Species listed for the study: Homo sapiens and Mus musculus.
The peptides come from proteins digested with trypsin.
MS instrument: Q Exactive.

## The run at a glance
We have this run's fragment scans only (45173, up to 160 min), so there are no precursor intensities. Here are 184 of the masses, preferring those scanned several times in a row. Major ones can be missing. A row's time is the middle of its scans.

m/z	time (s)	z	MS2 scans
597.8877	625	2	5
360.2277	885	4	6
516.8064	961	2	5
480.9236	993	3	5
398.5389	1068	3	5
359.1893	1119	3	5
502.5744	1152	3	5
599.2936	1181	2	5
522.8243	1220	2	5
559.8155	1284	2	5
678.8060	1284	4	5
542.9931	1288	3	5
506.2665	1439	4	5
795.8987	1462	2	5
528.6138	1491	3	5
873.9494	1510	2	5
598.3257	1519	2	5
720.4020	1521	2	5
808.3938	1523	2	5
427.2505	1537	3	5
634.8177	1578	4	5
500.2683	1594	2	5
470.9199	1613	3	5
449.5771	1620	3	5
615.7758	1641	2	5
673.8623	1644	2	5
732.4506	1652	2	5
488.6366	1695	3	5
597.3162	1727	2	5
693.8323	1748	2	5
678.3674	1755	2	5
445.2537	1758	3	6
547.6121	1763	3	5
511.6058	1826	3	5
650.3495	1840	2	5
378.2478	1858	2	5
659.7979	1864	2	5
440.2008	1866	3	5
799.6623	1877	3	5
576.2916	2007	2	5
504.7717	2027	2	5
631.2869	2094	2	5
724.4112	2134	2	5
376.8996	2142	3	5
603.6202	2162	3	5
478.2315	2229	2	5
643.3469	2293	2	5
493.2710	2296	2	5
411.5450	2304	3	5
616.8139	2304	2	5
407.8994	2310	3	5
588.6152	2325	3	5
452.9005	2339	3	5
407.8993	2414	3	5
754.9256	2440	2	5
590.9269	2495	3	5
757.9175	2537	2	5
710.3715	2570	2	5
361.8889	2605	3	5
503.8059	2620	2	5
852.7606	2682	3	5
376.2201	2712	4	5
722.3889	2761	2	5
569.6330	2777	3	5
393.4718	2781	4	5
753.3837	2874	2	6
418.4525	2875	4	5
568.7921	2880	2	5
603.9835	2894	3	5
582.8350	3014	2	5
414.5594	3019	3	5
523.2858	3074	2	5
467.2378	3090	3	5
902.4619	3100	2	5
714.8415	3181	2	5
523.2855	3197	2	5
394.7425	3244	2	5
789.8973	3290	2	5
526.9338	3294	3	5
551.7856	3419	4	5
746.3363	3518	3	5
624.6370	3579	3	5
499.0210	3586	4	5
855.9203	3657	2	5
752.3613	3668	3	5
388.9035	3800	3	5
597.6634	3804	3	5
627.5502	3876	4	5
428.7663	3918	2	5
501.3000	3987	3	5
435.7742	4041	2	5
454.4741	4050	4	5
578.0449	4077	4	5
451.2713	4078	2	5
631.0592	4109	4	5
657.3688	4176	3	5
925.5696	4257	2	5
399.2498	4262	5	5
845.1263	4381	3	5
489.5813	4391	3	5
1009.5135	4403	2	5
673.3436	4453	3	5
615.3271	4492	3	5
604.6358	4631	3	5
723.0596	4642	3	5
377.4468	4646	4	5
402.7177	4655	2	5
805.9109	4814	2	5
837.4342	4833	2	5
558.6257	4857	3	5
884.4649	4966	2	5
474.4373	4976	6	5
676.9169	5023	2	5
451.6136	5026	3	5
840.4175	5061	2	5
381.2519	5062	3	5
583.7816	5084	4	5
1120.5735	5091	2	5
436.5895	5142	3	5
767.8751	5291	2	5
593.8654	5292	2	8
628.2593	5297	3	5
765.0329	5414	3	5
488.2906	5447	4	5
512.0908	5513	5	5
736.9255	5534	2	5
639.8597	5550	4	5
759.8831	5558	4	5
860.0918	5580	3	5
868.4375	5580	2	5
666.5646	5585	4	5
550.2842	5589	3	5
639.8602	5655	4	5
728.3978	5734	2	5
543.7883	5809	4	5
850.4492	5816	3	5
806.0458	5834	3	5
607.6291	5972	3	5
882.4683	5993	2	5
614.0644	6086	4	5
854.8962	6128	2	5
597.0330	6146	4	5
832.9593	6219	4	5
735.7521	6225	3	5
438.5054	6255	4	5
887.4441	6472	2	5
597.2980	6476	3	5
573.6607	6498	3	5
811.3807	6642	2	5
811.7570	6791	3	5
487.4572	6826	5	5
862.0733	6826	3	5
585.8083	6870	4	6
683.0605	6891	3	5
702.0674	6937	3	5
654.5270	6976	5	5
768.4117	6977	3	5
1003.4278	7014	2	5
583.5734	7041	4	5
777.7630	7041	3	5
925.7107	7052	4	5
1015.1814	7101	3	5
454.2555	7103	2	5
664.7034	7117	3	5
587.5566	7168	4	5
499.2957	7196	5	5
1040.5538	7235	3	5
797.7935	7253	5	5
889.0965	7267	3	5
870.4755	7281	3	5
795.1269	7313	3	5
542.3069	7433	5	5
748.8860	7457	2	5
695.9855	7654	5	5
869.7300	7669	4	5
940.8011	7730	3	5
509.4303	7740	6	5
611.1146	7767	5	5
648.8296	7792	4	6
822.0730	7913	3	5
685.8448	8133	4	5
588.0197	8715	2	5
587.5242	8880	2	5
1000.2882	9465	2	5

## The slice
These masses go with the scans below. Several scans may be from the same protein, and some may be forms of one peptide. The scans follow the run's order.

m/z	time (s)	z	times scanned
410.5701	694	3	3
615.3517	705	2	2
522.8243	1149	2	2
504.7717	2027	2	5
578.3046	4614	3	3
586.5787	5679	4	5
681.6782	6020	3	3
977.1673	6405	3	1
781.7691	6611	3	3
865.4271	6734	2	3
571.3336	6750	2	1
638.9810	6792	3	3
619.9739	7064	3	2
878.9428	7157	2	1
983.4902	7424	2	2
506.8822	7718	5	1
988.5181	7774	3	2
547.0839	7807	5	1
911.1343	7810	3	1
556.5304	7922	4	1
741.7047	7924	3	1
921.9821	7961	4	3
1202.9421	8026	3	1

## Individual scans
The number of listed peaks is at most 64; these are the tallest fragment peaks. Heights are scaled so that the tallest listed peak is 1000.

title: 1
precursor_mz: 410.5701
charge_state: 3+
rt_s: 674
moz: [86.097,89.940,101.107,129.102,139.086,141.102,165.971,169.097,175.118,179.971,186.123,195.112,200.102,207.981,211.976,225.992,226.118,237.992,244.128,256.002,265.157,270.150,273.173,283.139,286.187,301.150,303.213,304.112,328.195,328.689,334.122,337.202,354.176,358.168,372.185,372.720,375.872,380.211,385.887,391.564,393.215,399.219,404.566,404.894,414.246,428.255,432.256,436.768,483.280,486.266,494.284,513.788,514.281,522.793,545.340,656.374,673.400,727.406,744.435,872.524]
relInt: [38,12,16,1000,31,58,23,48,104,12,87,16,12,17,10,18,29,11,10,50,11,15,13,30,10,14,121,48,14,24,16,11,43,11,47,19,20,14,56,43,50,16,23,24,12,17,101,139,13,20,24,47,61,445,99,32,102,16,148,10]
Peak annotations:
| m/z | ion |
|---|---|
| 175.118 | y1 |
| 303.213 | y2 |
| 432.256 | y3 |
| 545.340 | y4 |
| 273.173 | y4²⁺ |
| 673.400 | y5 |
| 337.202 | y5²⁺ |
| 744.435 | y6 |
| 372.720 | y6²⁺ |
| 872.524 | y7 |
| 436.768 | y7²⁺ |
| 494.284 | y8²⁺ |
| 522.793 | y9²⁺ |
| 391.564 | y10³⁺ |
| 186.123 | b2 |
| 358.168 | b4 |
| 486.266 | b5 |
| 286.187 | y2-NH3 |
| 414.246 | y3-H2O |
| 656.374 | y5-NH3 |
| 328.195 | y5-H2O²⁺ |
| 328.689 | y5-NH3²⁺ |
| 727.406 | y6-NH3 |
| 428.255 | y7-NH3²⁺ |
| 513.788 | y9-H2O²⁺ |
| 514.281 | y9-NH3²⁺ |
| 169.097 | b2-NH3 |
| 226.118 | b3-NH3 |
| 270.150 | b6-H2O²⁺ |
| 404.566 | p-H2O³⁺ |
| 404.894 | p-NH3³⁺ |
| 200.102 | int(AQ) |
| 244.128 | int(DK) |
| 301.150 | int(KGD) |
| 372.185 | int(GDKA) |
| 86.097 | Imm-L/I |
| 101.107 | Imm-K |
Peptide matches:
* GKGDKAQIEKR 99%

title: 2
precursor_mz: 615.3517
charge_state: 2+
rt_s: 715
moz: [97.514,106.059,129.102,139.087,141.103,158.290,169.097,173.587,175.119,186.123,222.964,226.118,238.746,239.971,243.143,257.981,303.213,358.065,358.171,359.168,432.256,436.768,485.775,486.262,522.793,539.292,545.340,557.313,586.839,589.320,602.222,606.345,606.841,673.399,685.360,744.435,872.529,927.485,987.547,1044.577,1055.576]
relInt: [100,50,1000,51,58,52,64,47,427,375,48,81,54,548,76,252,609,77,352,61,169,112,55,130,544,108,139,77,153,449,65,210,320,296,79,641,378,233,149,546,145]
The same neutral mass as scan 1, in a different charge state. Shared peaks include that scan's y2, y3, y4, y5, y6, y7, y7²⁺ and y9²⁺.
Peak annotations:
| m/z | ion |
|---|---|
| 175.119 | y1 |
| 303.213 | y2 |
| 432.256 | y3 |
| 545.340 | y4 |
| 673.399 | y5 |
| 744.435 | y6 |
| 872.529 | y7 |
| 436.768 | y7²⁺ |
| 987.547 | y8 |
| 1044.577 | y9 |
| 522.793 | y9²⁺ |
| 586.839 | y10²⁺ |
| 186.123 | b2 |
| 243.143 | b3 |
| 358.171 | b4 |
| 486.262 | b5 |
| 685.360 | b7 |
| 927.485 | b9 |
| 1055.576 | b10 |
| 169.097 | b2-NH3 |
| 226.118 | b3-NH3 |
| 539.292 | b6-H2O |
| 606.345 | p-H2O²⁺ |
| 606.841 | p-NH3²⁺ |
Peptide matches:
* GKGDKAQIEKR 99%

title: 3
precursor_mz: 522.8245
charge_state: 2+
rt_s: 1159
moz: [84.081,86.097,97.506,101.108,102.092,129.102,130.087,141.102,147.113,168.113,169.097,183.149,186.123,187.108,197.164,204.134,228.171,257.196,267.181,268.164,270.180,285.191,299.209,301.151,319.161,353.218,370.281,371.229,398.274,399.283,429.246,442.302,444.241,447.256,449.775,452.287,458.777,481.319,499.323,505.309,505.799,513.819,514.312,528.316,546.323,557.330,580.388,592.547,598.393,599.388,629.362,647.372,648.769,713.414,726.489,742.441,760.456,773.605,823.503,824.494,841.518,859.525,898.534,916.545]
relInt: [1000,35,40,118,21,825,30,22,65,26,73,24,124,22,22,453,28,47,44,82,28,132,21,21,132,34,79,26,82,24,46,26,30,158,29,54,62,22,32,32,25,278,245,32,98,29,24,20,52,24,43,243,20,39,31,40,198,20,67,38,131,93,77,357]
Peak annotations:
| m/z | ion |
|---|---|
| 147.113 | y1 |
| 204.134 | y2 |
| 319.161 | y3 |
| 447.256 | y4 |
| 546.323 | y5 |
| 647.372 | y6 |
| 760.456 | y7 |
| 859.525 | y8 |
| 916.545 | y9 |
| 458.777 | y9²⁺ |
| 186.123 | b2 |
| 285.191 | b3 |
| 398.274 | b4 |
| 499.323 | b5 |
| 598.393 | b6 |
| 726.489 | b7 |
| 841.518 | b8 |
| 898.534 | b9 |
| 449.775 | b9²⁺ |
| 129.102 | y1-H2O |
| 130.087 | y1-NH3 |
| 187.108 | y2-NH3 |
| 301.151 | y3-H2O |
| 429.246 | y4-H2O |
| 528.316 | y5-H2O |
| 629.362 | y6-H2O |
| 742.441 | y7-H2O |
| 168.113 | b2-H2O |
| 169.097 | b2-NH3 |
| 267.181 | b3-H2O |
| 268.164 | b3-NH3 |
| 823.503 | b8-H2O |
| 824.494 | b8-NH3 |
| 101.108 | a1 |
| 257.196 | a3 |
| 370.281 | a4 |
| 513.819 | p-H2O²⁺ |
| 514.312 | p-NH3²⁺ |
| 228.171 | int(VK) |
| 270.180 | int(GVI) |
| 371.229 | int(GVIT) |
| 442.302 | int(ITVK) |
| 84.081 | Imm-K-NH3 |
| 86.097 | Imm-L/I |
Peptide matches:
* KGVITVKDGK 99%

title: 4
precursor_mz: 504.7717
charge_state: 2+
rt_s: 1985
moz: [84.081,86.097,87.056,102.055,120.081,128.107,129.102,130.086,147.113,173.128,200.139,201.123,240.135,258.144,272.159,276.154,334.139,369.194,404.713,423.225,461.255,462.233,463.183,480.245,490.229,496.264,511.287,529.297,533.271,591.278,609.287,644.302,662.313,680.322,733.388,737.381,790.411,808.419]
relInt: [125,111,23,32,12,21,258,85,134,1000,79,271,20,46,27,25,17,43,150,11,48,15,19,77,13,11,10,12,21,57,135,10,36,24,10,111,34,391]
Peak annotations:
| m/z | ion |
|---|---|
| 147.113 | y1 |
| 276.154 | y2 |
| 423.225 | y3 |
| 480.245 | y4 |
| 609.287 | y5 |
| 737.381 | y6 |
| 369.194 | y6²⁺ |
| 808.419 | y7 |
| 404.713 | y7²⁺ |
| 461.255 | y8²⁺ |
| 201.123 | b2 |
| 272.159 | b3 |
| 529.297 | b5 |
| 733.388 | b7 |
| 129.102 | y1-H2O |
| 130.086 | y1-NH3 |
| 258.144 | y2-H2O |
| 462.233 | y4-H2O |
| 591.278 | y5-H2O |
| 790.411 | y7-H2O |
| 511.287 | b5-H2O |
| 173.128 | a2 |
| 200.139 | int(AK) |
| 334.139 | int(EGF) |
| 463.183 | int(EGFE) |
| 84.081 | Imm-K-NH3 |
| 86.097 | Imm-L/I |
| 102.055 | Imm-E |
| 120.081 | Imm-F |
Peptide matches:
* SIAKEGFEK 99%

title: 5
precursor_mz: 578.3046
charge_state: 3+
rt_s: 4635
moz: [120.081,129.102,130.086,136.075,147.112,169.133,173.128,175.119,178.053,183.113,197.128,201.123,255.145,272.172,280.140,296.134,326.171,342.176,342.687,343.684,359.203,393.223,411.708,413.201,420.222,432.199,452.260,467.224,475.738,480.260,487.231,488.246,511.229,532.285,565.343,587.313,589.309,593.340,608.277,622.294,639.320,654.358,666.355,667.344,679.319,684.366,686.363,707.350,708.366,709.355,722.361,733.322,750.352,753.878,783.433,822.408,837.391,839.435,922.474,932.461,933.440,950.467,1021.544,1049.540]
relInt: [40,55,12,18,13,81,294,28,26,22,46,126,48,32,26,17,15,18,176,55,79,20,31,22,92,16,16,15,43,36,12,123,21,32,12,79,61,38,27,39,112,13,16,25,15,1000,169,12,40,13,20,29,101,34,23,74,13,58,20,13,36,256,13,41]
Peak annotations:
| m/z | ion |
|---|---|
| 175.119 | y1 |
| 272.172 | y2 |
| 359.203 | y3 |
| 488.246 | y4 |
| 587.313 | y5 |
| 684.366 | y6 |
| 342.687 | y6²⁺ |
| 783.433 | y7 |
| 201.123 | b2 |
| 480.260 | b5 |
| 593.340 | b6 |
| 708.366 | b7 |
| 822.408 | b8 |
| 411.708 | b8²⁺ |
| 950.467 | b9 |
| 475.738 | b9²⁺ |
| 1049.540 | b10 |
| 255.145 | y2-NH3 |
| 342.176 | y3-NH3 |
| 666.355 | y6-H2O |
| 667.344 | y6-NH3 |
| 183.113 | b2-H2O |
| 932.461 | b9-H2O |
| 933.440 | b9-NH3 |
| 467.224 | b9-NH3²⁺ |
| 722.361 | b14-H2O²⁺ |
| 173.128 | a2 |
| 452.260 | a5 |
| 565.343 | a6 |
| 922.474 | a9 |
| 1021.544 | a10 |
| 169.133 | int(VP-CO) |
| 197.128 | int(VP) |
| 280.140 | int(AAH) |
| 326.171 | int(PVE) |
| 393.223 | int(IAAH) |
| 413.201 | int(PVES) |
Peptide matches:
* SIAAHLDNQVPVESPR 99%

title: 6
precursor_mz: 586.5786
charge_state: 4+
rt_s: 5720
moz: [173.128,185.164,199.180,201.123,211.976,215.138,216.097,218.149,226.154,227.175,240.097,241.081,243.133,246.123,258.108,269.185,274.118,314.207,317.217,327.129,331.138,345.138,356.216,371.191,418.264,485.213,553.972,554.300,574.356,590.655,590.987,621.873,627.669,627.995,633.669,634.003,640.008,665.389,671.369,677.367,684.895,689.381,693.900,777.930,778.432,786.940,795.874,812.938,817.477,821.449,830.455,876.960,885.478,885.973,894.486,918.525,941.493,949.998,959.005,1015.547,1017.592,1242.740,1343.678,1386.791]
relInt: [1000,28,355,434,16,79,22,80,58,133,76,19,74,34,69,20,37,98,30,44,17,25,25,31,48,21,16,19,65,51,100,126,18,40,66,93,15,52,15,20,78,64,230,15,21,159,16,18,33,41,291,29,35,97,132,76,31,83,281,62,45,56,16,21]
Peak annotations:
| m/z | ion |
|---|---|
| 218.149 | y2 |
| 317.217 | y3 |
| 418.264 | y4 |
| 574.356 | y6 |
| 689.381 | y7 |
| 817.477 | y8 |
| 918.525 | y9 |
| 1017.592 | y10 |
| 1242.740 | y12 |
| 621.873 | y12²⁺ |
| 665.389 | y13²⁺ |
| 1386.791 | y14 |
| 693.900 | y14²⁺ |
| 786.940 | y15²⁺ |
| 830.455 | y16²⁺ |
| 553.972 | y16³⁺ |
| 894.486 | y17²⁺ |
| 959.005 | y18²⁺ |
| 1015.547 | y19²⁺ |
| 677.367 | y19³⁺ |
| 201.123 | b2 |
| 314.207 | b3 |
| 885.478 | b16²⁺ |
| 590.655 | b16³⁺ |
| 671.369 | y7-H2O |
| 684.895 | y14-H2O²⁺ |
| 777.930 | y15-H2O²⁺ |
| 778.432 | y15-NH3²⁺ |
| 821.449 | y16-H2O²⁺ |
| 885.973 | y17-NH3²⁺ |
| 949.998 | y18-H2O²⁺ |
| 876.960 | b16-NH3²⁺ |
| 173.128 | a2 |
| 199.180 | int(II-CO) |
| 215.138 | int(IE-CO) |
| 216.097 | int(QS) |
| 226.154 | int(PK) |
| 227.175 | int(II) |
| 240.097 | int(EQ-H2O) |
| 243.133 | int(IE) |
| 246.123 | int(SW-CO) |
| 258.108 | int(EQ) |
| 274.118 | int(SW) |
| 327.129 | int(EQS-H2O) |
| 331.138 | int(SWG) |
| 345.138 | int(EQS) |
| 356.216 | int(IIE) |
| 371.191 | int(IEQ) |
| 590.987 | b16³⁺ M+1 |
Peptide matches:
* TVIIEQSWGSPKVTKDGVTVAK 99%

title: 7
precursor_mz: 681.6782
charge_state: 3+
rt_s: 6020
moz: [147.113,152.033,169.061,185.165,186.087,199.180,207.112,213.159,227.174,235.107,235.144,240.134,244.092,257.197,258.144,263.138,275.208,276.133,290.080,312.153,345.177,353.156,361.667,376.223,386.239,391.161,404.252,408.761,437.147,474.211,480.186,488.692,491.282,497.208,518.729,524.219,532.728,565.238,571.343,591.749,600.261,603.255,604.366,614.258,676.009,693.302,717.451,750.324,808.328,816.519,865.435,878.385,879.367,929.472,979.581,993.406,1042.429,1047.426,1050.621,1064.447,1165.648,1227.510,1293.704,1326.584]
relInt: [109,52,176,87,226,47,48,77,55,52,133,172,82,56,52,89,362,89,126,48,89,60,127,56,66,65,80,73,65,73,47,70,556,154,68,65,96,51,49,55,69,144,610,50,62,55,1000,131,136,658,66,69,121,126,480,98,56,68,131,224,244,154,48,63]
Peak annotations:
| m/z | ion |
|---|---|
| 147.113 | y1 |
| 275.208 | y2 |
| 404.252 | y3 |
| 491.282 | y4 |
| 604.366 | y5 |
| 717.451 | y6 |
| 816.519 | y7 |
| 408.761 | y7²⁺ |
| 979.581 | y8 |
| 1050.621 | y9 |
| 1165.648 | y10 |
| 1293.704 | y11 |
| 865.435 | y14²⁺ |
| 929.472 | y15²⁺ |
| 186.087 | b2 |
| 474.211 | b4 |
| 603.255 | b5 |
| 750.324 | b6 |
| 878.385 | b7 |
| 993.406 | b8 |
| 497.208 | b8²⁺ |
| 1064.447 | b9 |
| 532.728 | b9²⁺ |
| 1227.510 | b10 |
| 614.258 | b10²⁺ |
| 1326.584 | b11 |
| 257.197 | y2-H2O |
| 386.239 | y3-H2O |
| 169.061 | b2-NH3 |
| 488.692 | b8-NH3²⁺ |
| 1047.426 | b9-NH3 |
| 676.009 | p-NH3³⁺ |
| 185.165 | int(VL-CO) |
| 199.180 | int(LL-CO) |
| 207.112 | int(AY-CO) |
| 213.159 | int(VL) |
| 227.174 | int(LL) |
| 235.107 | int(AY) |
| 235.144 | int(YV-CO) |
| 240.134 | int(EK-H2O) |
| 244.092 | int(QD) |
| 258.144 | int(EK) |
| 263.138 | int(YV) |
| 276.133 | int(FQ) |
| 290.080 | int(C[Carbamidomethyl]E) |
| 345.177 | int(SEK) |
| 376.223 | int(YVL) |
| 391.161 | int(FQD) |
| 437.147 | int(C[Carbamidomethyl]EF) |
Peptide matches:
* GQKC[Carbamidomethyl]EFQDAYVLLSEKK 99%

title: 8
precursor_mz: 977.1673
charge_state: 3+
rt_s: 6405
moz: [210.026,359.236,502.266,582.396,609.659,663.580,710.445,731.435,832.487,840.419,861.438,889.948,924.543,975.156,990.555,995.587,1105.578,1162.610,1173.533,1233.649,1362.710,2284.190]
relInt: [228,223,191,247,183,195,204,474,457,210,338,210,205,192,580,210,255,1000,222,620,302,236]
Peak annotations:
| m/z | ion |
|---|---|
| 359.236 | y3 |
| 731.435 | y7 |
| 832.487 | y8 |
| 990.555 | y10 |
| 1105.578 | y11 |
| 1162.610 | y12 |
| 1233.649 | y13 |
| 1362.710 | y14 |
| 582.396 | b6 |
| 710.445 | b7 |
| 924.543 | b9 |
| 995.587 | b10 |
| 840.419 | b16-NH3²⁺ |
Peptide matches:
* IGAKLVQDVANNTNEEAGDGTTTATVLAR 90%

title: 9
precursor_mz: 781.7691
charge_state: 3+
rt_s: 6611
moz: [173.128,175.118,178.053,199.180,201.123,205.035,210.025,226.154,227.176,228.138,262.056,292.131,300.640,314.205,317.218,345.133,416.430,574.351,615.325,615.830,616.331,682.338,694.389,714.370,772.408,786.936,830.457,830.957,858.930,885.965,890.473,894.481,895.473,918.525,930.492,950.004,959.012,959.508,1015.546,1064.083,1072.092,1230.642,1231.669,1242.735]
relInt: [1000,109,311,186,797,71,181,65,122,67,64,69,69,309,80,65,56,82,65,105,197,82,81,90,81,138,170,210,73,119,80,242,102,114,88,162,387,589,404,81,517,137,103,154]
Same neutral mass as scan 6, at another charge, but 15 min later. Shared peaks include that scan's y6, y9, y12, y15²⁺, y16²⁺, y17²⁺, y18²⁺ and y19²⁺.
Peak annotations:
| m/z | ion |
|---|---|
| 317.218 | y3 |
| 574.351 | y6 |
| 918.525 | y9 |
| 1242.735 | y12 |
| 786.936 | y15²⁺ |
| 830.457 | y16²⁺ |
| 894.481 | y17²⁺ |
| 959.012 | y18²⁺ |
| 1015.546 | y19²⁺ |
| 1072.092 | y20²⁺ |
| 201.123 | b2 |
| 314.205 | b3 |
| 885.965 | y17-NH3²⁺ |
| 950.004 | y18-H2O²⁺ |
| 173.128 | a2 |
| 199.180 | int(II-CO) |
| 226.154 | int(PK) |
| 227.176 | int(II) |
| 830.957 | y16²⁺ M+1 |
| 959.508 | y18²⁺ M+1 |
Peptide matches:
* TVIIEQSWGSPKVTKDGVTVAK 90%

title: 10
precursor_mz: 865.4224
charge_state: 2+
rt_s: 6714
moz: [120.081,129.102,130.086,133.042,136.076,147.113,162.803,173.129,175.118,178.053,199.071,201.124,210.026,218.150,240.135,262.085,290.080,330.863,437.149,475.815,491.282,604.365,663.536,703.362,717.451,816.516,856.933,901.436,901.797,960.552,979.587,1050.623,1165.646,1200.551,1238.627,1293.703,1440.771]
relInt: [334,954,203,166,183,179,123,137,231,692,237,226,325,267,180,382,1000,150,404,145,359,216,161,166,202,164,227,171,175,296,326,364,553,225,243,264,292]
Against scan 7, the neutral mass is about 313.18 Da lighter. The peaks in common include scan 7's y4, y5, y6, y7, y8, y9, y10 and y11. Moved by the same mass: scan 7's b5 to 290.080 (b2 here), b6 to 437.149 (b3 here).
Peak annotations:
| m/z | ion |
|---|---|
| 147.113 | y1 |
| 491.282 | y4 |
| 604.365 | y5 |
| 717.451 | y6 |
| 816.516 | y7 |
| 979.587 | y8 |
| 1050.623 | y9 |
| 1165.646 | y10 |
| 1293.703 | y11 |
| 1440.771 | y12 |
| 290.080 | b2 |
| 437.149 | b3 |
| 129.102 | y1-H2O |
| 130.086 | y1-NH3 |
| 133.042 | a1 |
| 262.085 | a2 |
| 173.129 | int(LS-CO) |
| 201.124 | int(LS) |
| 120.081 | Imm-F |
| 136.076 | Imm-Y |
Peptide matches:
* C[Carbamidomethyl]EFQDAYVLLSEKK 90%

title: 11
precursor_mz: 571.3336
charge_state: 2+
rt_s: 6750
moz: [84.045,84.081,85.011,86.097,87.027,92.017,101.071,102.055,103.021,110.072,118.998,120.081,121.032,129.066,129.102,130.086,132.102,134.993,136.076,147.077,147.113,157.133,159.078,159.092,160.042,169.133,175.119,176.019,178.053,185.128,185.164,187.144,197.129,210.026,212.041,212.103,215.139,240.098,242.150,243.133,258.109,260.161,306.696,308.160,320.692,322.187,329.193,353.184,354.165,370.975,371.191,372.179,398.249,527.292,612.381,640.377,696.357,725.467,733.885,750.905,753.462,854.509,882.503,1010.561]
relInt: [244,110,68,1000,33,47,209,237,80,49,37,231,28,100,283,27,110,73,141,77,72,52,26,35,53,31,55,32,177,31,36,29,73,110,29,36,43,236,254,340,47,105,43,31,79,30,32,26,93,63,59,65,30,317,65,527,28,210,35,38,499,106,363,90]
Peak annotations:
| m/z | ion |
|---|---|
| 132.102 | y1 |
| 260.161 | y2 |
| 398.249 | b3 |
| 527.292 | b4 |
| 640.377 | b5 |
| 320.692 | b5²⁺ |
| 753.462 | b6 |
| 882.503 | b7 |
| 1010.561 | b8 |
| 242.150 | y2-H2O |
| 243.133 | y2-NH3 |
| 371.191 | y3-H2O |
| 372.179 | y3-NH3 |
| 612.381 | a5 |
| 725.467 | a6 |
| 854.509 | a7 |
| 240.098 | int(QE-H2O) |
| 258.109 | int(QE) |
| 84.045 | Imm-E-H2O |
| 86.097 | Imm-L/I |
| 101.071 | Imm-Q |
| 102.055 | Imm-E |
Peptide matches:
* RIQEIIEQL 99%

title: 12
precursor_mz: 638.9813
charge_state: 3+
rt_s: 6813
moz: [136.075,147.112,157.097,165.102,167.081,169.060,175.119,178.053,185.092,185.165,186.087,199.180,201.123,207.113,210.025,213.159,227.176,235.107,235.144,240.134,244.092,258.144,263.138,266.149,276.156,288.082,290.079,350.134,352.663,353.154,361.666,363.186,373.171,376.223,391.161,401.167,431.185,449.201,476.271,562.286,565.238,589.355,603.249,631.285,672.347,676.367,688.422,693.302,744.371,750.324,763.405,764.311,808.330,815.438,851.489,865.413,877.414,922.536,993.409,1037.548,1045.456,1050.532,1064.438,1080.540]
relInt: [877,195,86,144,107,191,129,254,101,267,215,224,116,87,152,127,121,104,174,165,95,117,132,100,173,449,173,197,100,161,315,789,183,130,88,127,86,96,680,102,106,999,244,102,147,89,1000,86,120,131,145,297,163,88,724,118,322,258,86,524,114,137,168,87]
Compared with scan 7, this peptide measures about 128.09 Da lighter. The peaks in common include that scan's b2, b5, b6, b8, b9 and y1. Moved by the same mass: that scan's y3 to 276.156 (y2 here), y4 to 363.186 (y3 here), y5 to 476.271 (y4 here), y6 to 589.355 (y5 here), y7 to 688.422 (y6 here).
Peak annotations:
| m/z | ion |
|---|---|
| 147.112 | y1 |
| 276.156 | y2 |
| 363.186 | y3 |
| 476.271 | y4 |
| 589.355 | y5 |
| 688.422 | y6 |
| 851.489 | y7 |
| 922.536 | y8 |
| 1037.548 | y9 |
| 865.413 | y14²⁺ |
| 186.087 | b2 |
| 603.249 | b5 |
| 750.324 | b6 |
| 993.409 | b8 |
| 1064.438 | b9 |
| 258.144 | y2-H2O |
| 169.060 | b2-NH3 |
| 431.185 | b7-NH3²⁺ |
| 185.165 | int(VL-CO) |
| 199.180 | int(LL-CO) |
| 201.123 | int(LS) |
| 207.113 | int(AY-CO) |
| 213.159 | int(VL) |
| 227.176 | int(LL) |
| 235.107 | int(AY) |
| 235.144 | int(YV-CO) |
| 244.092 | int(QD) |
| 263.138 | int(YV) |
| 290.079 | int(C[Carbamidomethyl]E) |
| 350.134 | int(DAY) |
| 376.223 | int(YVL) |
| 391.161 | int(FQD) |
| 449.201 | int(DAYV) |
| 565.238 | int(KC[Carbamidomethyl]EF) |
| 136.075 | Imm-Y |
Peptide matches:
* GQKC[Carbamidomethyl]EFQDAYVLLSEK 99%

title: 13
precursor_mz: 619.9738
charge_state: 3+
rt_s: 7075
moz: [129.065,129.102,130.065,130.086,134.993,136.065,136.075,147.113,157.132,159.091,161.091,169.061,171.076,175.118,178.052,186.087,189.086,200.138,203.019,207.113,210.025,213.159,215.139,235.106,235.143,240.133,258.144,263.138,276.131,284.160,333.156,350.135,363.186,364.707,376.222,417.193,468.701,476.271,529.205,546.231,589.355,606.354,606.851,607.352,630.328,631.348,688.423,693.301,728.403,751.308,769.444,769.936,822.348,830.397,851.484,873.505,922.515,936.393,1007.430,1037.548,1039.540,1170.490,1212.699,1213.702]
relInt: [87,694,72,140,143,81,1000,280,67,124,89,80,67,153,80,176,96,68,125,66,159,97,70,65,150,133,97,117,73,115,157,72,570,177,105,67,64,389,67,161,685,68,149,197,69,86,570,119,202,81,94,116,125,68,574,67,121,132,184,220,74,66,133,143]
Compared with scan 12, the neutral mass is about 57.02 Da lighter. Shared peaks include scan 12's y1, y3, y4, y5, y6, y7, y8 and y9. Moved by the same mass: that scan's b5 to 546.231, b6 to 693.301, b8 to 936.393, b9 to 1007.430.
Peak annotations:
| m/z | ion |
|---|---|
| 147.113 | y1 |
| 363.186 | y3 |
| 476.271 | y4 |
| 589.355 | y5 |
| 688.423 | y6 |
| 851.484 | y7 |
| 922.515 | y8 |
| 1037.548 | y9 |
| 186.087 | b2 |
| 417.193 | b4 |
| 546.231 | b5 |
| 693.301 | b6 |
| 936.393 | b8 |
| 468.701 | b8²⁺ |
| 1007.430 | b9 |
| 1170.490 | b10 |
| 129.102 | y1-H2O |
| 130.086 | y1-NH3 |
| 258.144 | y2-H2O |
| 130.065 | y2-NH3²⁺ |
| 169.061 | b2-NH3 |
| 529.205 | b5-NH3 |
| 207.113 | int(AY-CO) |
| 213.159 | int(VL) |
| 235.106 | int(AY) |
| 235.143 | int(YV-CO) |
| 263.138 | int(YV) |
| 350.135 | int(DAY) |
| 376.222 | int(YVL) |
| 136.075 | Imm-Y |
Peptide matches:
* GQKCEFQDAYVLLSEK 99%

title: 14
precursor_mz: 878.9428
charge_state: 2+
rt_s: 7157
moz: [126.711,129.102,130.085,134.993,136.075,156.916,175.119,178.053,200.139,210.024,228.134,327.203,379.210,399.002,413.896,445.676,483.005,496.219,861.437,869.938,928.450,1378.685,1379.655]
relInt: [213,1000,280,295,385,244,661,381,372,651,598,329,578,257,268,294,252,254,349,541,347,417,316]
Peak annotations:
| m/z | ion |
|---|---|
| 175.119 | y1 |
| 379.210 | y3 |
| 928.450 | y7 |
| 228.134 | b2 |
| 327.203 | b3 |
| 1378.685 | b13 |
| 200.139 | a2 |
| 869.938 | p-H2O²⁺ |
Peptide matches:
* NIVLSGGSTMFRDFGR 90%

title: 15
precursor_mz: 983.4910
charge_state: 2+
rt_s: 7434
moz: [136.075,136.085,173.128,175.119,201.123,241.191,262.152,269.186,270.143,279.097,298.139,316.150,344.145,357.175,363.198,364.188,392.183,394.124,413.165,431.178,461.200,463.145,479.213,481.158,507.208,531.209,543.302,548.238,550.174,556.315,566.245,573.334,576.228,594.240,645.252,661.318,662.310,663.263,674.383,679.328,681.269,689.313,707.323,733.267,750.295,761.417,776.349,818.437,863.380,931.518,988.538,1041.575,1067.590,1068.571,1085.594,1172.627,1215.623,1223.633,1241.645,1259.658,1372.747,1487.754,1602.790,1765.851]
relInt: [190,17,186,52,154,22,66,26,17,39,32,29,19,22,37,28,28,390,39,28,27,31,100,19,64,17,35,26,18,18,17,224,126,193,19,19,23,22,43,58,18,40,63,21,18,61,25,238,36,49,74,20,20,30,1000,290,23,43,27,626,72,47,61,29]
Peak annotations:
| m/z | ion |
|---|---|
| 175.119 | y1 |
| 262.152 | y2 |
| 363.198 | y3 |
| 573.334 | y5 |
| 674.383 | y6 |
| 761.417 | y7 |
| 818.437 | y8 |
| 931.518 | y9 |
| 988.538 | y10 |
| 1085.594 | y11 |
| 543.302 | y11²⁺ |
| 1172.627 | y12 |
| 1259.658 | y13 |
| 1372.747 | y14 |
| 1487.754 | y15 |
| 1602.790 | y16 |
| 1765.851 | y17 |
| 201.123 | b2 |
| 364.188 | b3 |
| 479.213 | b4 |
| 594.240 | b5 |
| 707.323 | b6 |
| 556.315 | y5-NH3 |
| 1067.590 | y11-H2O |
| 1068.571 | y11-NH3 |
| 1241.645 | y13-H2O |
| 461.200 | b4-H2O |
| 576.228 | b5-H2O |
| 689.313 | b6-H2O |
| 776.349 | b7-H2O |
| 863.380 | b8-H2O |
| 173.128 | a2 |
| 566.245 | a5 |
| 679.328 | a6 |
| 279.097 | int(YD) |
| 298.139 | int(DIS-H2O) |
| 316.150 | int(DIS) |
| 344.145 | int(DDI) |
| 392.183 | int(IYD) |
| 394.124 | int(YDD) |
| 431.178 | int(DDIS) |
| 507.208 | int(IYDD) |
| 136.075 | Imm-Y |
Peptide matches:
* SIYDDISSPGLGSTPLTSR 99%

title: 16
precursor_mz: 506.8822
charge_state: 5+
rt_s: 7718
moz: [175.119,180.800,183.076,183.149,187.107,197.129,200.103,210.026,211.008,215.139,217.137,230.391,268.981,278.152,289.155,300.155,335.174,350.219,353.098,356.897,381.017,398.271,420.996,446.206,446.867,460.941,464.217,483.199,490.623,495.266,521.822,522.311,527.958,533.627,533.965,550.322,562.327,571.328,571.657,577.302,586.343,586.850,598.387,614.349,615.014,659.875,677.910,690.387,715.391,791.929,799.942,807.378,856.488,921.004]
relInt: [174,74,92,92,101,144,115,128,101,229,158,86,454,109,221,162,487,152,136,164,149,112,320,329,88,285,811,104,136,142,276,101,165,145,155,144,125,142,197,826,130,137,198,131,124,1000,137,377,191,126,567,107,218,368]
Peak annotations:
| m/z | ion |
|---|---|
| 278.152 | y2 |
| 335.174 | y3 |
| 464.217 | y4 |
| 577.302 | y5 |
| 289.155 | y5²⁺ |
| 690.387 | y6 |
| 398.271 | b4 |
| 598.387 | b6 |
| 677.910 | b13²⁺ |
| 490.623 | b14³⁺ |
| 799.942 | b15²⁺ |
| 533.627 | b15³⁺ |
| 856.488 | b16²⁺ |
| 571.328 | b16³⁺ |
| 921.004 | b17²⁺ |
| 614.349 | b17³⁺ |
| 446.206 | y4-H2O |
| 197.129 | int(IT-H2O) |
| 215.139 | int(IT) |
| 300.155 | int(IEG) |
| 533.965 | b15³⁺ M+1 |
Peptide matches:
* KGVITVKDGKTLNDELEIIEGMK 99%

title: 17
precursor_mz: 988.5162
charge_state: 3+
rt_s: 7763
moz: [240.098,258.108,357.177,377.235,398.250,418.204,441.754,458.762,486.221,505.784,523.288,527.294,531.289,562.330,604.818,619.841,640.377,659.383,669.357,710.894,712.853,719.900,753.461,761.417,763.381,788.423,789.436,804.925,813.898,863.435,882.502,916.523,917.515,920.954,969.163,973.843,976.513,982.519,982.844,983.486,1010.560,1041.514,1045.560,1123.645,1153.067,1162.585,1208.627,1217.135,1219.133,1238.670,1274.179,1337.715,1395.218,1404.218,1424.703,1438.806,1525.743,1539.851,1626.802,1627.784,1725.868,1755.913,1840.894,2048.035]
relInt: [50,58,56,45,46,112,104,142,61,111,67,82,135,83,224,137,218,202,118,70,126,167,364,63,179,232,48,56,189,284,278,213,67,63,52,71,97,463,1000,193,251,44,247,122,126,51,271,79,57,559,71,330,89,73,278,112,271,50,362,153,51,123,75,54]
Relative to scan 11, this peptide measures about 1821.87 Da heavier. Shared peaks include scan 11's b3, b4, b5, b6, b7 and b8.
Peak annotations:
| m/z | ion |
|---|---|
| 418.204 | y3 |
| 531.289 | y4 |
| 659.383 | y5 |
| 788.423 | y6 |
| 916.523 | y7 |
| 458.762 | y7²⁺ |
| 1045.560 | y8 |
| 523.288 | y8²⁺ |
| 1208.627 | y9 |
| 604.818 | y9²⁺ |
| 1424.703 | y11 |
| 712.853 | y11²⁺ |
| 1525.743 | y12 |
| 763.381 | y12²⁺ |
| 1626.802 | y13 |
| 813.898 | y13²⁺ |
| 1725.868 | y14 |
| 863.435 | y14²⁺ |
| 1840.894 | y15 |
| 920.954 | y15²⁺ |
| 1041.514 | y17²⁺ |
| 1162.585 | y19²⁺ |
| 1219.133 | y20²⁺ |
| 1404.218 | y23²⁺ |
| 398.250 | b3 |
| 527.294 | b4 |
| 640.377 | b5 |
| 753.461 | b6 |
| 377.235 | b6²⁺ |
| 882.502 | b7 |
| 441.754 | b7²⁺ |
| 1010.560 | b8 |
| 505.784 | b8²⁺ |
| 1123.645 | b9 |
| 562.330 | b9²⁺ |
| 1238.670 | b10 |
| 619.841 | b10²⁺ |
| 1438.806 | b12 |
| 719.900 | b12²⁺ |
| 1539.851 | b13 |
| 1755.913 | b15 |
| 2048.035 | b17 |
| 1153.067 | b19²⁺ |
| 1217.135 | b20²⁺ |
| 1395.218 | b23²⁺ |
| 710.894 | b12-H2O²⁺ |
| 761.417 | b13-H2O²⁺ |
| 804.925 | b14-H2O²⁺ |
| 982.519 | p-H2O³⁺ |
| 982.844 | p-NH3³⁺ |
| 240.098 | int(QE-H2O) |
| 258.108 | int(QE) |
| 357.177 | int(QLD) |
| 486.221 | int(EQLD) |
Peptide matches:
* RIQEIIEQLDVTTSEYEKEKLNER 99%

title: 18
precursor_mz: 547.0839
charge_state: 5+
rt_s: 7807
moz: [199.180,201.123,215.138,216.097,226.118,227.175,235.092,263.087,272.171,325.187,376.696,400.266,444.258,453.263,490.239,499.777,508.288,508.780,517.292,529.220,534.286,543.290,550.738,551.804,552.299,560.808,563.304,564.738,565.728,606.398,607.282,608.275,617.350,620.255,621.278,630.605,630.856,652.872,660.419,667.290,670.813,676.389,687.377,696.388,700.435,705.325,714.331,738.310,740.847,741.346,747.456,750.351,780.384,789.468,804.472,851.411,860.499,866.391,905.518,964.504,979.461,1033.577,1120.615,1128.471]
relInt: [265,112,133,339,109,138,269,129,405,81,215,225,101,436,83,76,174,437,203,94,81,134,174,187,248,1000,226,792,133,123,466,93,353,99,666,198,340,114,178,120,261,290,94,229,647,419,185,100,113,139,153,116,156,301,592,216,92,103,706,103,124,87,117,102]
Peak annotations:
| m/z | ion |
|---|---|
| 272.171 | y2 |
| 400.266 | y3 |
| 660.419 | y5 |
| 747.456 | y6 |
| 804.472 | y7 |
| 905.518 | y8 |
| 453.263 | y8²⁺ |
| 1033.577 | y9 |
| 517.292 | y9²⁺ |
| 1120.615 | y10 |
| 560.808 | y10²⁺ |
| 617.350 | y11²⁺ |
| 652.872 | y12²⁺ |
| 696.388 | y13²⁺ |
| 263.087 | b2 |
| 620.255 | b5 |
| 529.220 | b9²⁺ |
| 1128.471 | b10 |
| 564.738 | b10²⁺ |
| 621.278 | b11²⁺ |
| 670.813 | b12²⁺ |
| 714.331 | b13²⁺ |
| 444.258 | y8-H2O²⁺ |
| 508.288 | y9-H2O²⁺ |
| 508.780 | y9-NH3²⁺ |
| 551.804 | y10-H2O²⁺ |
| 552.299 | y10-NH3²⁺ |
| 687.377 | y13-H2O²⁺ |
| 705.325 | b13-H2O²⁺ |
| 740.847 | b14-H2O²⁺ |
| 235.092 | a2 |
| 201.123 | int(LS) |
| 216.097 | int(SQ) |
| 741.346 | b14-H2O²⁺ M+1 |
Peptide matches:
* MMKNDWHGGAIVSALSQTGSLFKPR 99%

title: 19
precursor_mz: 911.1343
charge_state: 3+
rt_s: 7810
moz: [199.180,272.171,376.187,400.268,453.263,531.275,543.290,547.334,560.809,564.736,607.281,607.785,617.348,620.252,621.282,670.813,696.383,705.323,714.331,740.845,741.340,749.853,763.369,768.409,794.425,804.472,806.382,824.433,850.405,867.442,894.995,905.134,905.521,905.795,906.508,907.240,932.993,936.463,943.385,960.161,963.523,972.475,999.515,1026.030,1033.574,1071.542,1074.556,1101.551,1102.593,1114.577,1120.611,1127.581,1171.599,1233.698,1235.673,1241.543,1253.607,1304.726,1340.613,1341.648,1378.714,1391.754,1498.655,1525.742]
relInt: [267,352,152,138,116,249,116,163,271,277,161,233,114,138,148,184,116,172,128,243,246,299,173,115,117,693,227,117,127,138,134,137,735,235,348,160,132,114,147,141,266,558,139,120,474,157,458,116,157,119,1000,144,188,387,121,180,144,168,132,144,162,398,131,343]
The same neutral mass as scan 18, in a different charge state and at about the same time. Recurring here: that scan's y7, y8, y8²⁺, y9, y10, y10²⁺, y11²⁺ and y13²⁺.
Peak annotations:
| m/z | ion |
|---|---|
| 272.171 | y2 |
| 400.268 | y3 |
| 547.334 | y4 |
| 804.472 | y7 |
| 905.521 | y8 |
| 453.263 | y8²⁺ |
| 1033.574 | y9 |
| 1120.611 | y10 |
| 560.809 | y10²⁺ |
| 1233.698 | y11 |
| 617.348 | y11²⁺ |
| 1304.726 | y12 |
| 1391.754 | y13 |
| 696.383 | y13²⁺ |
| 894.995 | y18²⁺ |
| 963.523 | y19²⁺ |
| 620.252 | b5 |
| 943.385 | b7 |
| 564.736 | b10²⁺ |
| 1241.543 | b11 |
| 621.282 | b11²⁺ |
| 1340.613 | b12 |
| 670.813 | b12²⁺ |
| 714.331 | b13²⁺ |
| 749.853 | b14²⁺ |
| 806.382 | b15²⁺ |
| 1102.593 | y10-H2O |
| 705.323 | b13-H2O²⁺ |
| 740.845 | b14-H2O²⁺ |
| 741.340 | b14-NH3²⁺ |
| 905.134 | p-H2O³⁺ |
Peptide matches:
* MMKNDWHGGAIVSALSQTGSLFKPR 99%

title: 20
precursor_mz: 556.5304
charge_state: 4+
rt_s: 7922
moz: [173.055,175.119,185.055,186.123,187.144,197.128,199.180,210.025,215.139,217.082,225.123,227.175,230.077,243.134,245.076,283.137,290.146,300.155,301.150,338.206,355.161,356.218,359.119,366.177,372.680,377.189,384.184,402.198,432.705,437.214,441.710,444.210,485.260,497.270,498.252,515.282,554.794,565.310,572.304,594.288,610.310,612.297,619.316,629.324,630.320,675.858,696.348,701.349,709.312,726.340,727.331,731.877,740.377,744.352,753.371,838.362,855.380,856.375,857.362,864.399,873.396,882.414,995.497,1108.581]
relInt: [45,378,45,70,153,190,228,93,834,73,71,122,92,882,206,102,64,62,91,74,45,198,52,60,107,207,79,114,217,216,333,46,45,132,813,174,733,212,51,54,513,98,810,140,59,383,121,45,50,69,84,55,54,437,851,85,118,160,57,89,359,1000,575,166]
Peak annotations:
| m/z | ion |
|---|---|
| 175.119 | y1 |
| 290.146 | y2 |
| 437.214 | y3 |
| 565.310 | y4 |
| 696.348 | y5 |
| 753.371 | y6 |
| 377.189 | y6²⁺ |
| 882.414 | y7 |
| 441.710 | y7²⁺ |
| 995.497 | y8 |
| 498.252 | y8²⁺ |
| 1108.581 | y9 |
| 554.794 | y9²⁺ |
| 619.316 | y10²⁺ |
| 675.858 | y11²⁺ |
| 740.377 | y12²⁺ |
| 173.055 | b2 |
| 301.150 | b3 |
| 402.198 | b4 |
| 515.282 | b5 |
| 629.324 | b6 |
| 744.352 | b7 |
| 372.680 | b7²⁺ |
| 873.396 | b8 |
| 864.399 | y7-H2O |
| 432.705 | y7-H2O²⁺ |
| 610.310 | y10-H2O²⁺ |
| 283.137 | b3-H2O |
| 384.184 | b4-H2O |
| 497.270 | b5-H2O |
| 612.297 | b6-NH3 |
| 726.340 | b7-H2O |
| 727.331 | b7-NH3 |
| 855.380 | b8-H2O |
| 856.375 | b8-NH3 |
| 186.123 | int(GK) |
| 187.144 | int(TL-CO) |
| 197.128 | int(TL-H2O) |
| 199.180 | int(II-CO) |
| 215.139 | int(TL) |
| 217.082 | int(DE-CO) |
| 225.123 | int(EL-H2O) |
| 227.175 | int(II) |
| 230.077 | int(ND) |
| 243.134 | int(EL) |
| 245.076 | int(DE) |
| 300.155 | int(IEG) |
| 338.206 | int(LEI-H2O) |
| 356.218 | int(LEI) |
| 359.119 | int(NDE) |
| 444.210 | int(TLND) |
| 485.260 | int(ELEI) |
Peptide matches:
* DGKTLNDELEIIEGMKFDR 99%

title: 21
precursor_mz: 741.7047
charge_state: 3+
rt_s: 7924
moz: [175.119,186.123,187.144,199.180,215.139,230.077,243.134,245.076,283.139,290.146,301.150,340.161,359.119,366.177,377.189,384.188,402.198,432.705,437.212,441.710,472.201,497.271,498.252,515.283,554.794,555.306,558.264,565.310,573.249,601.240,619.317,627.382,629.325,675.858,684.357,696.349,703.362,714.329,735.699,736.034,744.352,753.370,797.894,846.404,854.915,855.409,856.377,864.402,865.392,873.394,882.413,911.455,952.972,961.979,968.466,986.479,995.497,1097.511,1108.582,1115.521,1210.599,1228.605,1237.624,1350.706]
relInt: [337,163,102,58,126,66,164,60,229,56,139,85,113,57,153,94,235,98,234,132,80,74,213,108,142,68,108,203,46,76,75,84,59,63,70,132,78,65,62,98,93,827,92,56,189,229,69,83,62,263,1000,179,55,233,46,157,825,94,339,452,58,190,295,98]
The same neutral mass as scan 20, in a different charge state and at about the same time. The peaks in common include that scan's y7, y7²⁺, y8, y8²⁺, y9, y9²⁺, y10²⁺ and y11²⁺.
Peak annotations:
| m/z | ion |
|---|---|
| 175.119 | y1 |
| 290.146 | y2 |
| 437.212 | y3 |
| 565.310 | y4 |
| 696.349 | y5 |
| 753.370 | y6 |
| 377.189 | y6²⁺ |
| 882.413 | y7 |
| 441.710 | y7²⁺ |
| 995.497 | y8 |
| 498.252 | y8²⁺ |
| 1108.582 | y9 |
| 554.794 | y9²⁺ |
| 1237.624 | y10 |
| 619.317 | y10²⁺ |
| 1350.706 | y11 |
| 675.858 | y11²⁺ |
| 797.894 | y13²⁺ |
| 854.915 | y14²⁺ |
| 911.455 | y15²⁺ |
| 961.979 | y16²⁺ |
| 684.357 | y17³⁺ |
| 703.362 | y18³⁺ |
| 301.150 | b3 |
| 402.198 | b4 |
| 515.283 | b5 |
| 629.325 | b6 |
| 744.352 | b7 |
| 873.394 | b8 |
| 986.479 | b9 |
| 1115.521 | b10 |
| 558.264 | b10²⁺ |
| 1228.605 | b11 |
| 864.402 | y7-H2O |
| 865.392 | y7-NH3 |
| 432.705 | y7-H2O²⁺ |
| 846.404 | y14-NH3²⁺ |
| 952.972 | y16-H2O²⁺ |
| 283.139 | b3-H2O |
| 384.188 | b4-H2O |
| 497.271 | b5-H2O |
| 968.466 | b9-H2O |
| 1097.511 | b10-H2O |
| 1210.599 | b11-H2O |
| 735.699 | p-H2O³⁺ |
| 736.034 | p-NH3³⁺ |
| 186.123 | int(GK) |
| 187.144 | int(TL-CO) |
| 215.139 | int(TL) |
| 230.077 | int(ND) |
| 243.134 | int(EL) |
| 245.076 | int(DE) |
| 359.119 | int(NDE) |
| 472.201 | int(LNDE) |
| 855.409 | y14²⁺ M+1 |
Peptide matches:
* DGKTLNDELEIIEGMKFDR 99%

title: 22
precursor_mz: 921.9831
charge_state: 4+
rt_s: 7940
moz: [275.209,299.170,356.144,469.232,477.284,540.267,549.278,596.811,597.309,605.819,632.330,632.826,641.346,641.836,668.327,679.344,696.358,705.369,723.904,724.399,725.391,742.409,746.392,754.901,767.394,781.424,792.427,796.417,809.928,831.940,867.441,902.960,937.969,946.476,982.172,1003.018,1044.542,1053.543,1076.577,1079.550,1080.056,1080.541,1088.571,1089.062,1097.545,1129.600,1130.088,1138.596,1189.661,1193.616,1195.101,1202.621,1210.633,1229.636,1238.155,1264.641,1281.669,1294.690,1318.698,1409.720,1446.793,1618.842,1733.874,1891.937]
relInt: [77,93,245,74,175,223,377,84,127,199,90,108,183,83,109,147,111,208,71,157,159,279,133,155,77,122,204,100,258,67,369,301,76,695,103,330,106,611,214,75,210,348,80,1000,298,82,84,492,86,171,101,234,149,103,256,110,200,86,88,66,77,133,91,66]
Peak annotations:
| m/z | ion |
|---|---|
| 275.209 | y2 |
| 477.284 | y4 |
| 679.344 | y6 |
| 792.427 | y7 |
| 1076.577 | y10 |
| 1189.661 | y11 |
| 1318.698 | y12 |
| 1446.793 | y13 |
| 723.904 | y13²⁺ |
| 781.424 | y14²⁺ |
| 1618.842 | y15 |
| 809.928 | y15²⁺ |
| 1733.874 | y16 |
| 867.441 | y16²⁺ |
| 902.960 | y17²⁺ |
| 1891.937 | y18 |
| 946.476 | y18²⁺ |
| 1003.018 | y19²⁺ |
| 1053.543 | y20²⁺ |
| 1089.062 | y21²⁺ |
| 1138.596 | y22²⁺ |
| 1202.621 | y23²⁺ |
| 1238.155 | y24²⁺ |
| 1294.690 | y25²⁺ |
| 742.409 | b7 |
| 1097.545 | b10 |
| 549.278 | b10²⁺ |
| 1210.633 | b11 |
| 605.819 | b11²⁺ |
| 1281.669 | b12 |
| 1409.720 | b13 |
| 705.369 | b13²⁺ |
| 754.901 | b14²⁺ |
| 937.969 | y18-NH3²⁺ |
| 1044.542 | y20-H2O²⁺ |
| 1080.056 | y21-H2O²⁺ |
| 1129.600 | y22-H2O²⁺ |
| 1130.088 | y22-NH3²⁺ |
| 1229.636 | y24-NH3²⁺ |
| 724.399 | b7-H2O |
| 725.391 | b7-NH3 |
| 540.267 | b10-H2O²⁺ |
| 1193.616 | b11-NH3 |
| 596.811 | b11-H2O²⁺ |
| 597.309 | b11-NH3²⁺ |
| 1264.641 | b12-NH3 |
| 632.330 | b12-H2O²⁺ |
| 632.826 | b12-NH3²⁺ |
| 696.358 | b13-H2O²⁺ |
| 746.392 | b14-NH3²⁺ |
| 831.940 | b16-H2O²⁺ |
| 299.170 | int(AQV) |
| 356.144 | int(PEE) |
| 469.232 | int(PEEI) |
| 668.327 | int(PEEIAQ) |
Peptide matches:
* QSKPVTTPEEIAQVATISAN[Deamidated]GDKEIGNIISDAMKK 99%

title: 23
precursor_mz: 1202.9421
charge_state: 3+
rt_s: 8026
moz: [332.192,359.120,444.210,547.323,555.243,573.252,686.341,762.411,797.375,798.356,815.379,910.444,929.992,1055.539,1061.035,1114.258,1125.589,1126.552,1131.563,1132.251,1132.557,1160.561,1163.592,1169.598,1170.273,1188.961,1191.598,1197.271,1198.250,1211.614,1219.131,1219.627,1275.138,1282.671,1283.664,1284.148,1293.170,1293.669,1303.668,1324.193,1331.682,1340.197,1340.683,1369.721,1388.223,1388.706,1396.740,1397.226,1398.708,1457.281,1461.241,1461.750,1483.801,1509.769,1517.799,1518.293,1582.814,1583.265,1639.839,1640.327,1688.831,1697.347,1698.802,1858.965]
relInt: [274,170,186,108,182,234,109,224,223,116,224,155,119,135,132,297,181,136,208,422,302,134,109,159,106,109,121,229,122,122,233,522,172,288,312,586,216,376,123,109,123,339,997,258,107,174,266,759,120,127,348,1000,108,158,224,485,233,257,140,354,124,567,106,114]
Peak annotations:
| m/z | ion |
|---|---|
| 332.192 | y3 |
| 547.323 | y5 |
| 762.411 | y7 |
| 1282.671 | y11 |
| 1369.721 | y12 |
| 1858.965 | y16 |
| 929.992 | y16²⁺ |
| 1061.035 | y18²⁺ |
| 1219.131 | y21²⁺ |
| 1283.664 | y22²⁺ |
| 1340.197 | y23²⁺ |
| 1396.740 | y24²⁺ |
| 1461.241 | y25²⁺ |
| 1517.799 | y26²⁺ |
| 1639.839 | y28²⁺ |
| 1131.563 | y29³⁺ |
| 444.210 | b4 |
| 573.252 | b5 |
| 686.341 | b6 |
| 815.379 | b7 |
| 1211.614 | b21²⁺ |
| 1275.138 | y22-NH3²⁺ |
| 1331.682 | y23-NH3²⁺ |
| 1388.223 | y24-NH3²⁺ |
| 555.243 | b5-H2O |
| 797.375 | b7-H2O |
| 798.356 | b7-NH3 |
| 910.444 | b8-H2O |
| 1284.148 | b22-H2O²⁺ |
| 1197.271 | p-NH3³⁺ |
| 359.120 | int(NDE) |
| 1219.627 | y21²⁺ M+1 |
| 1461.750 | y25²⁺ M+1 |
| 1518.293 | y26²⁺ M+1 |
| 1640.327 | y28²⁺ M+1 |
Peptide matches:
* TLNDELEIIEGMKFDRGYISPYFINTSKGQK 99%

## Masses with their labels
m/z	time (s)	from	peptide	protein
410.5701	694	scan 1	GKGDKAQIEKR	HSPD1
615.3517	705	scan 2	GKGDKAQIEKR	HSPD1
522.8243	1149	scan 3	KGVITVKDGK	HSPD1
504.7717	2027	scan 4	SIAKEGFEK	HSPD1
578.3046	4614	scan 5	SIAAHLDNQVPVESPR	DAP3
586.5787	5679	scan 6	TVIIEQSWGSPKVTKDGVTVAK	HSPD1
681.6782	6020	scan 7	GQKC[Carbamidomethyl]EFQDAYVLLSEKK	HSPD1
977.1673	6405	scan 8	IGAKLVQDVANNTNEEAGDGTTTATVLAR	HSPD1
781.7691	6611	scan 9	TVIIEQSWGSPKVTKDGVTVAK	HSPD1
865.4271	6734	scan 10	C[Carbamidomethyl]EFQDAYVLLSEKK	HSPD1
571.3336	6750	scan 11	RIQEIIEQL	HSPD1
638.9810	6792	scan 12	GQKC[Carbamidomethyl]EFQDAYVLLSEK	HSPD1
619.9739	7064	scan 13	GQKCEFQDAYVLLSEK	HSPD1
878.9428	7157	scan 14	NIVLSGGSTMFRDFGR	ACTR3
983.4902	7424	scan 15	SIYDDISSPGLGSTPLTSR	NUP35
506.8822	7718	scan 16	KGVITVKDGKTLNDELEIIEGMK	HSPD1
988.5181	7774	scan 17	RIQEIIEQLDVTTSEYEKEKLNER	HSPD1
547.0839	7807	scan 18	MMKNDWHGGAIVSALSQTGSLFKPR	DAP3
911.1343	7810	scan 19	MMKNDWHGGAIVSALSQTGSLFKPR	DAP3
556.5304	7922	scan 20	DGKTLNDELEIIEGMKFDR	HSPD1
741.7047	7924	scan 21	DGKTLNDELEIIEGMKFDR	HSPD1
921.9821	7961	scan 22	QSKPVTTPEEIAQVATISAN[Deamidated]GDKEIGNIISDAMKK	HSPD1
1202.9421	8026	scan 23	TLNDELEIIEGMKFDRGYISPYFINTSKGQK	HSPD1

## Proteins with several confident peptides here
- Scans 1, 2, 3, 4, 6, 7, 8, 9, 10, 11, 12, 13, 16, 17, 20, 21, 22 and 23: 14 peptides of 60 kDa heat shock protein, mitochondrial (HSPD1, P10809). These scans cover residues 61-82, 93-130, 158-192, 196-250 and 360-393 of its 573 residues.
- Scans 5, 18 and 19: 2 peptides of Small ribosomal subunit protein mS29 (DAP3, P51398). These scans cover residues 31-46 and 296-320 of its 398 residues.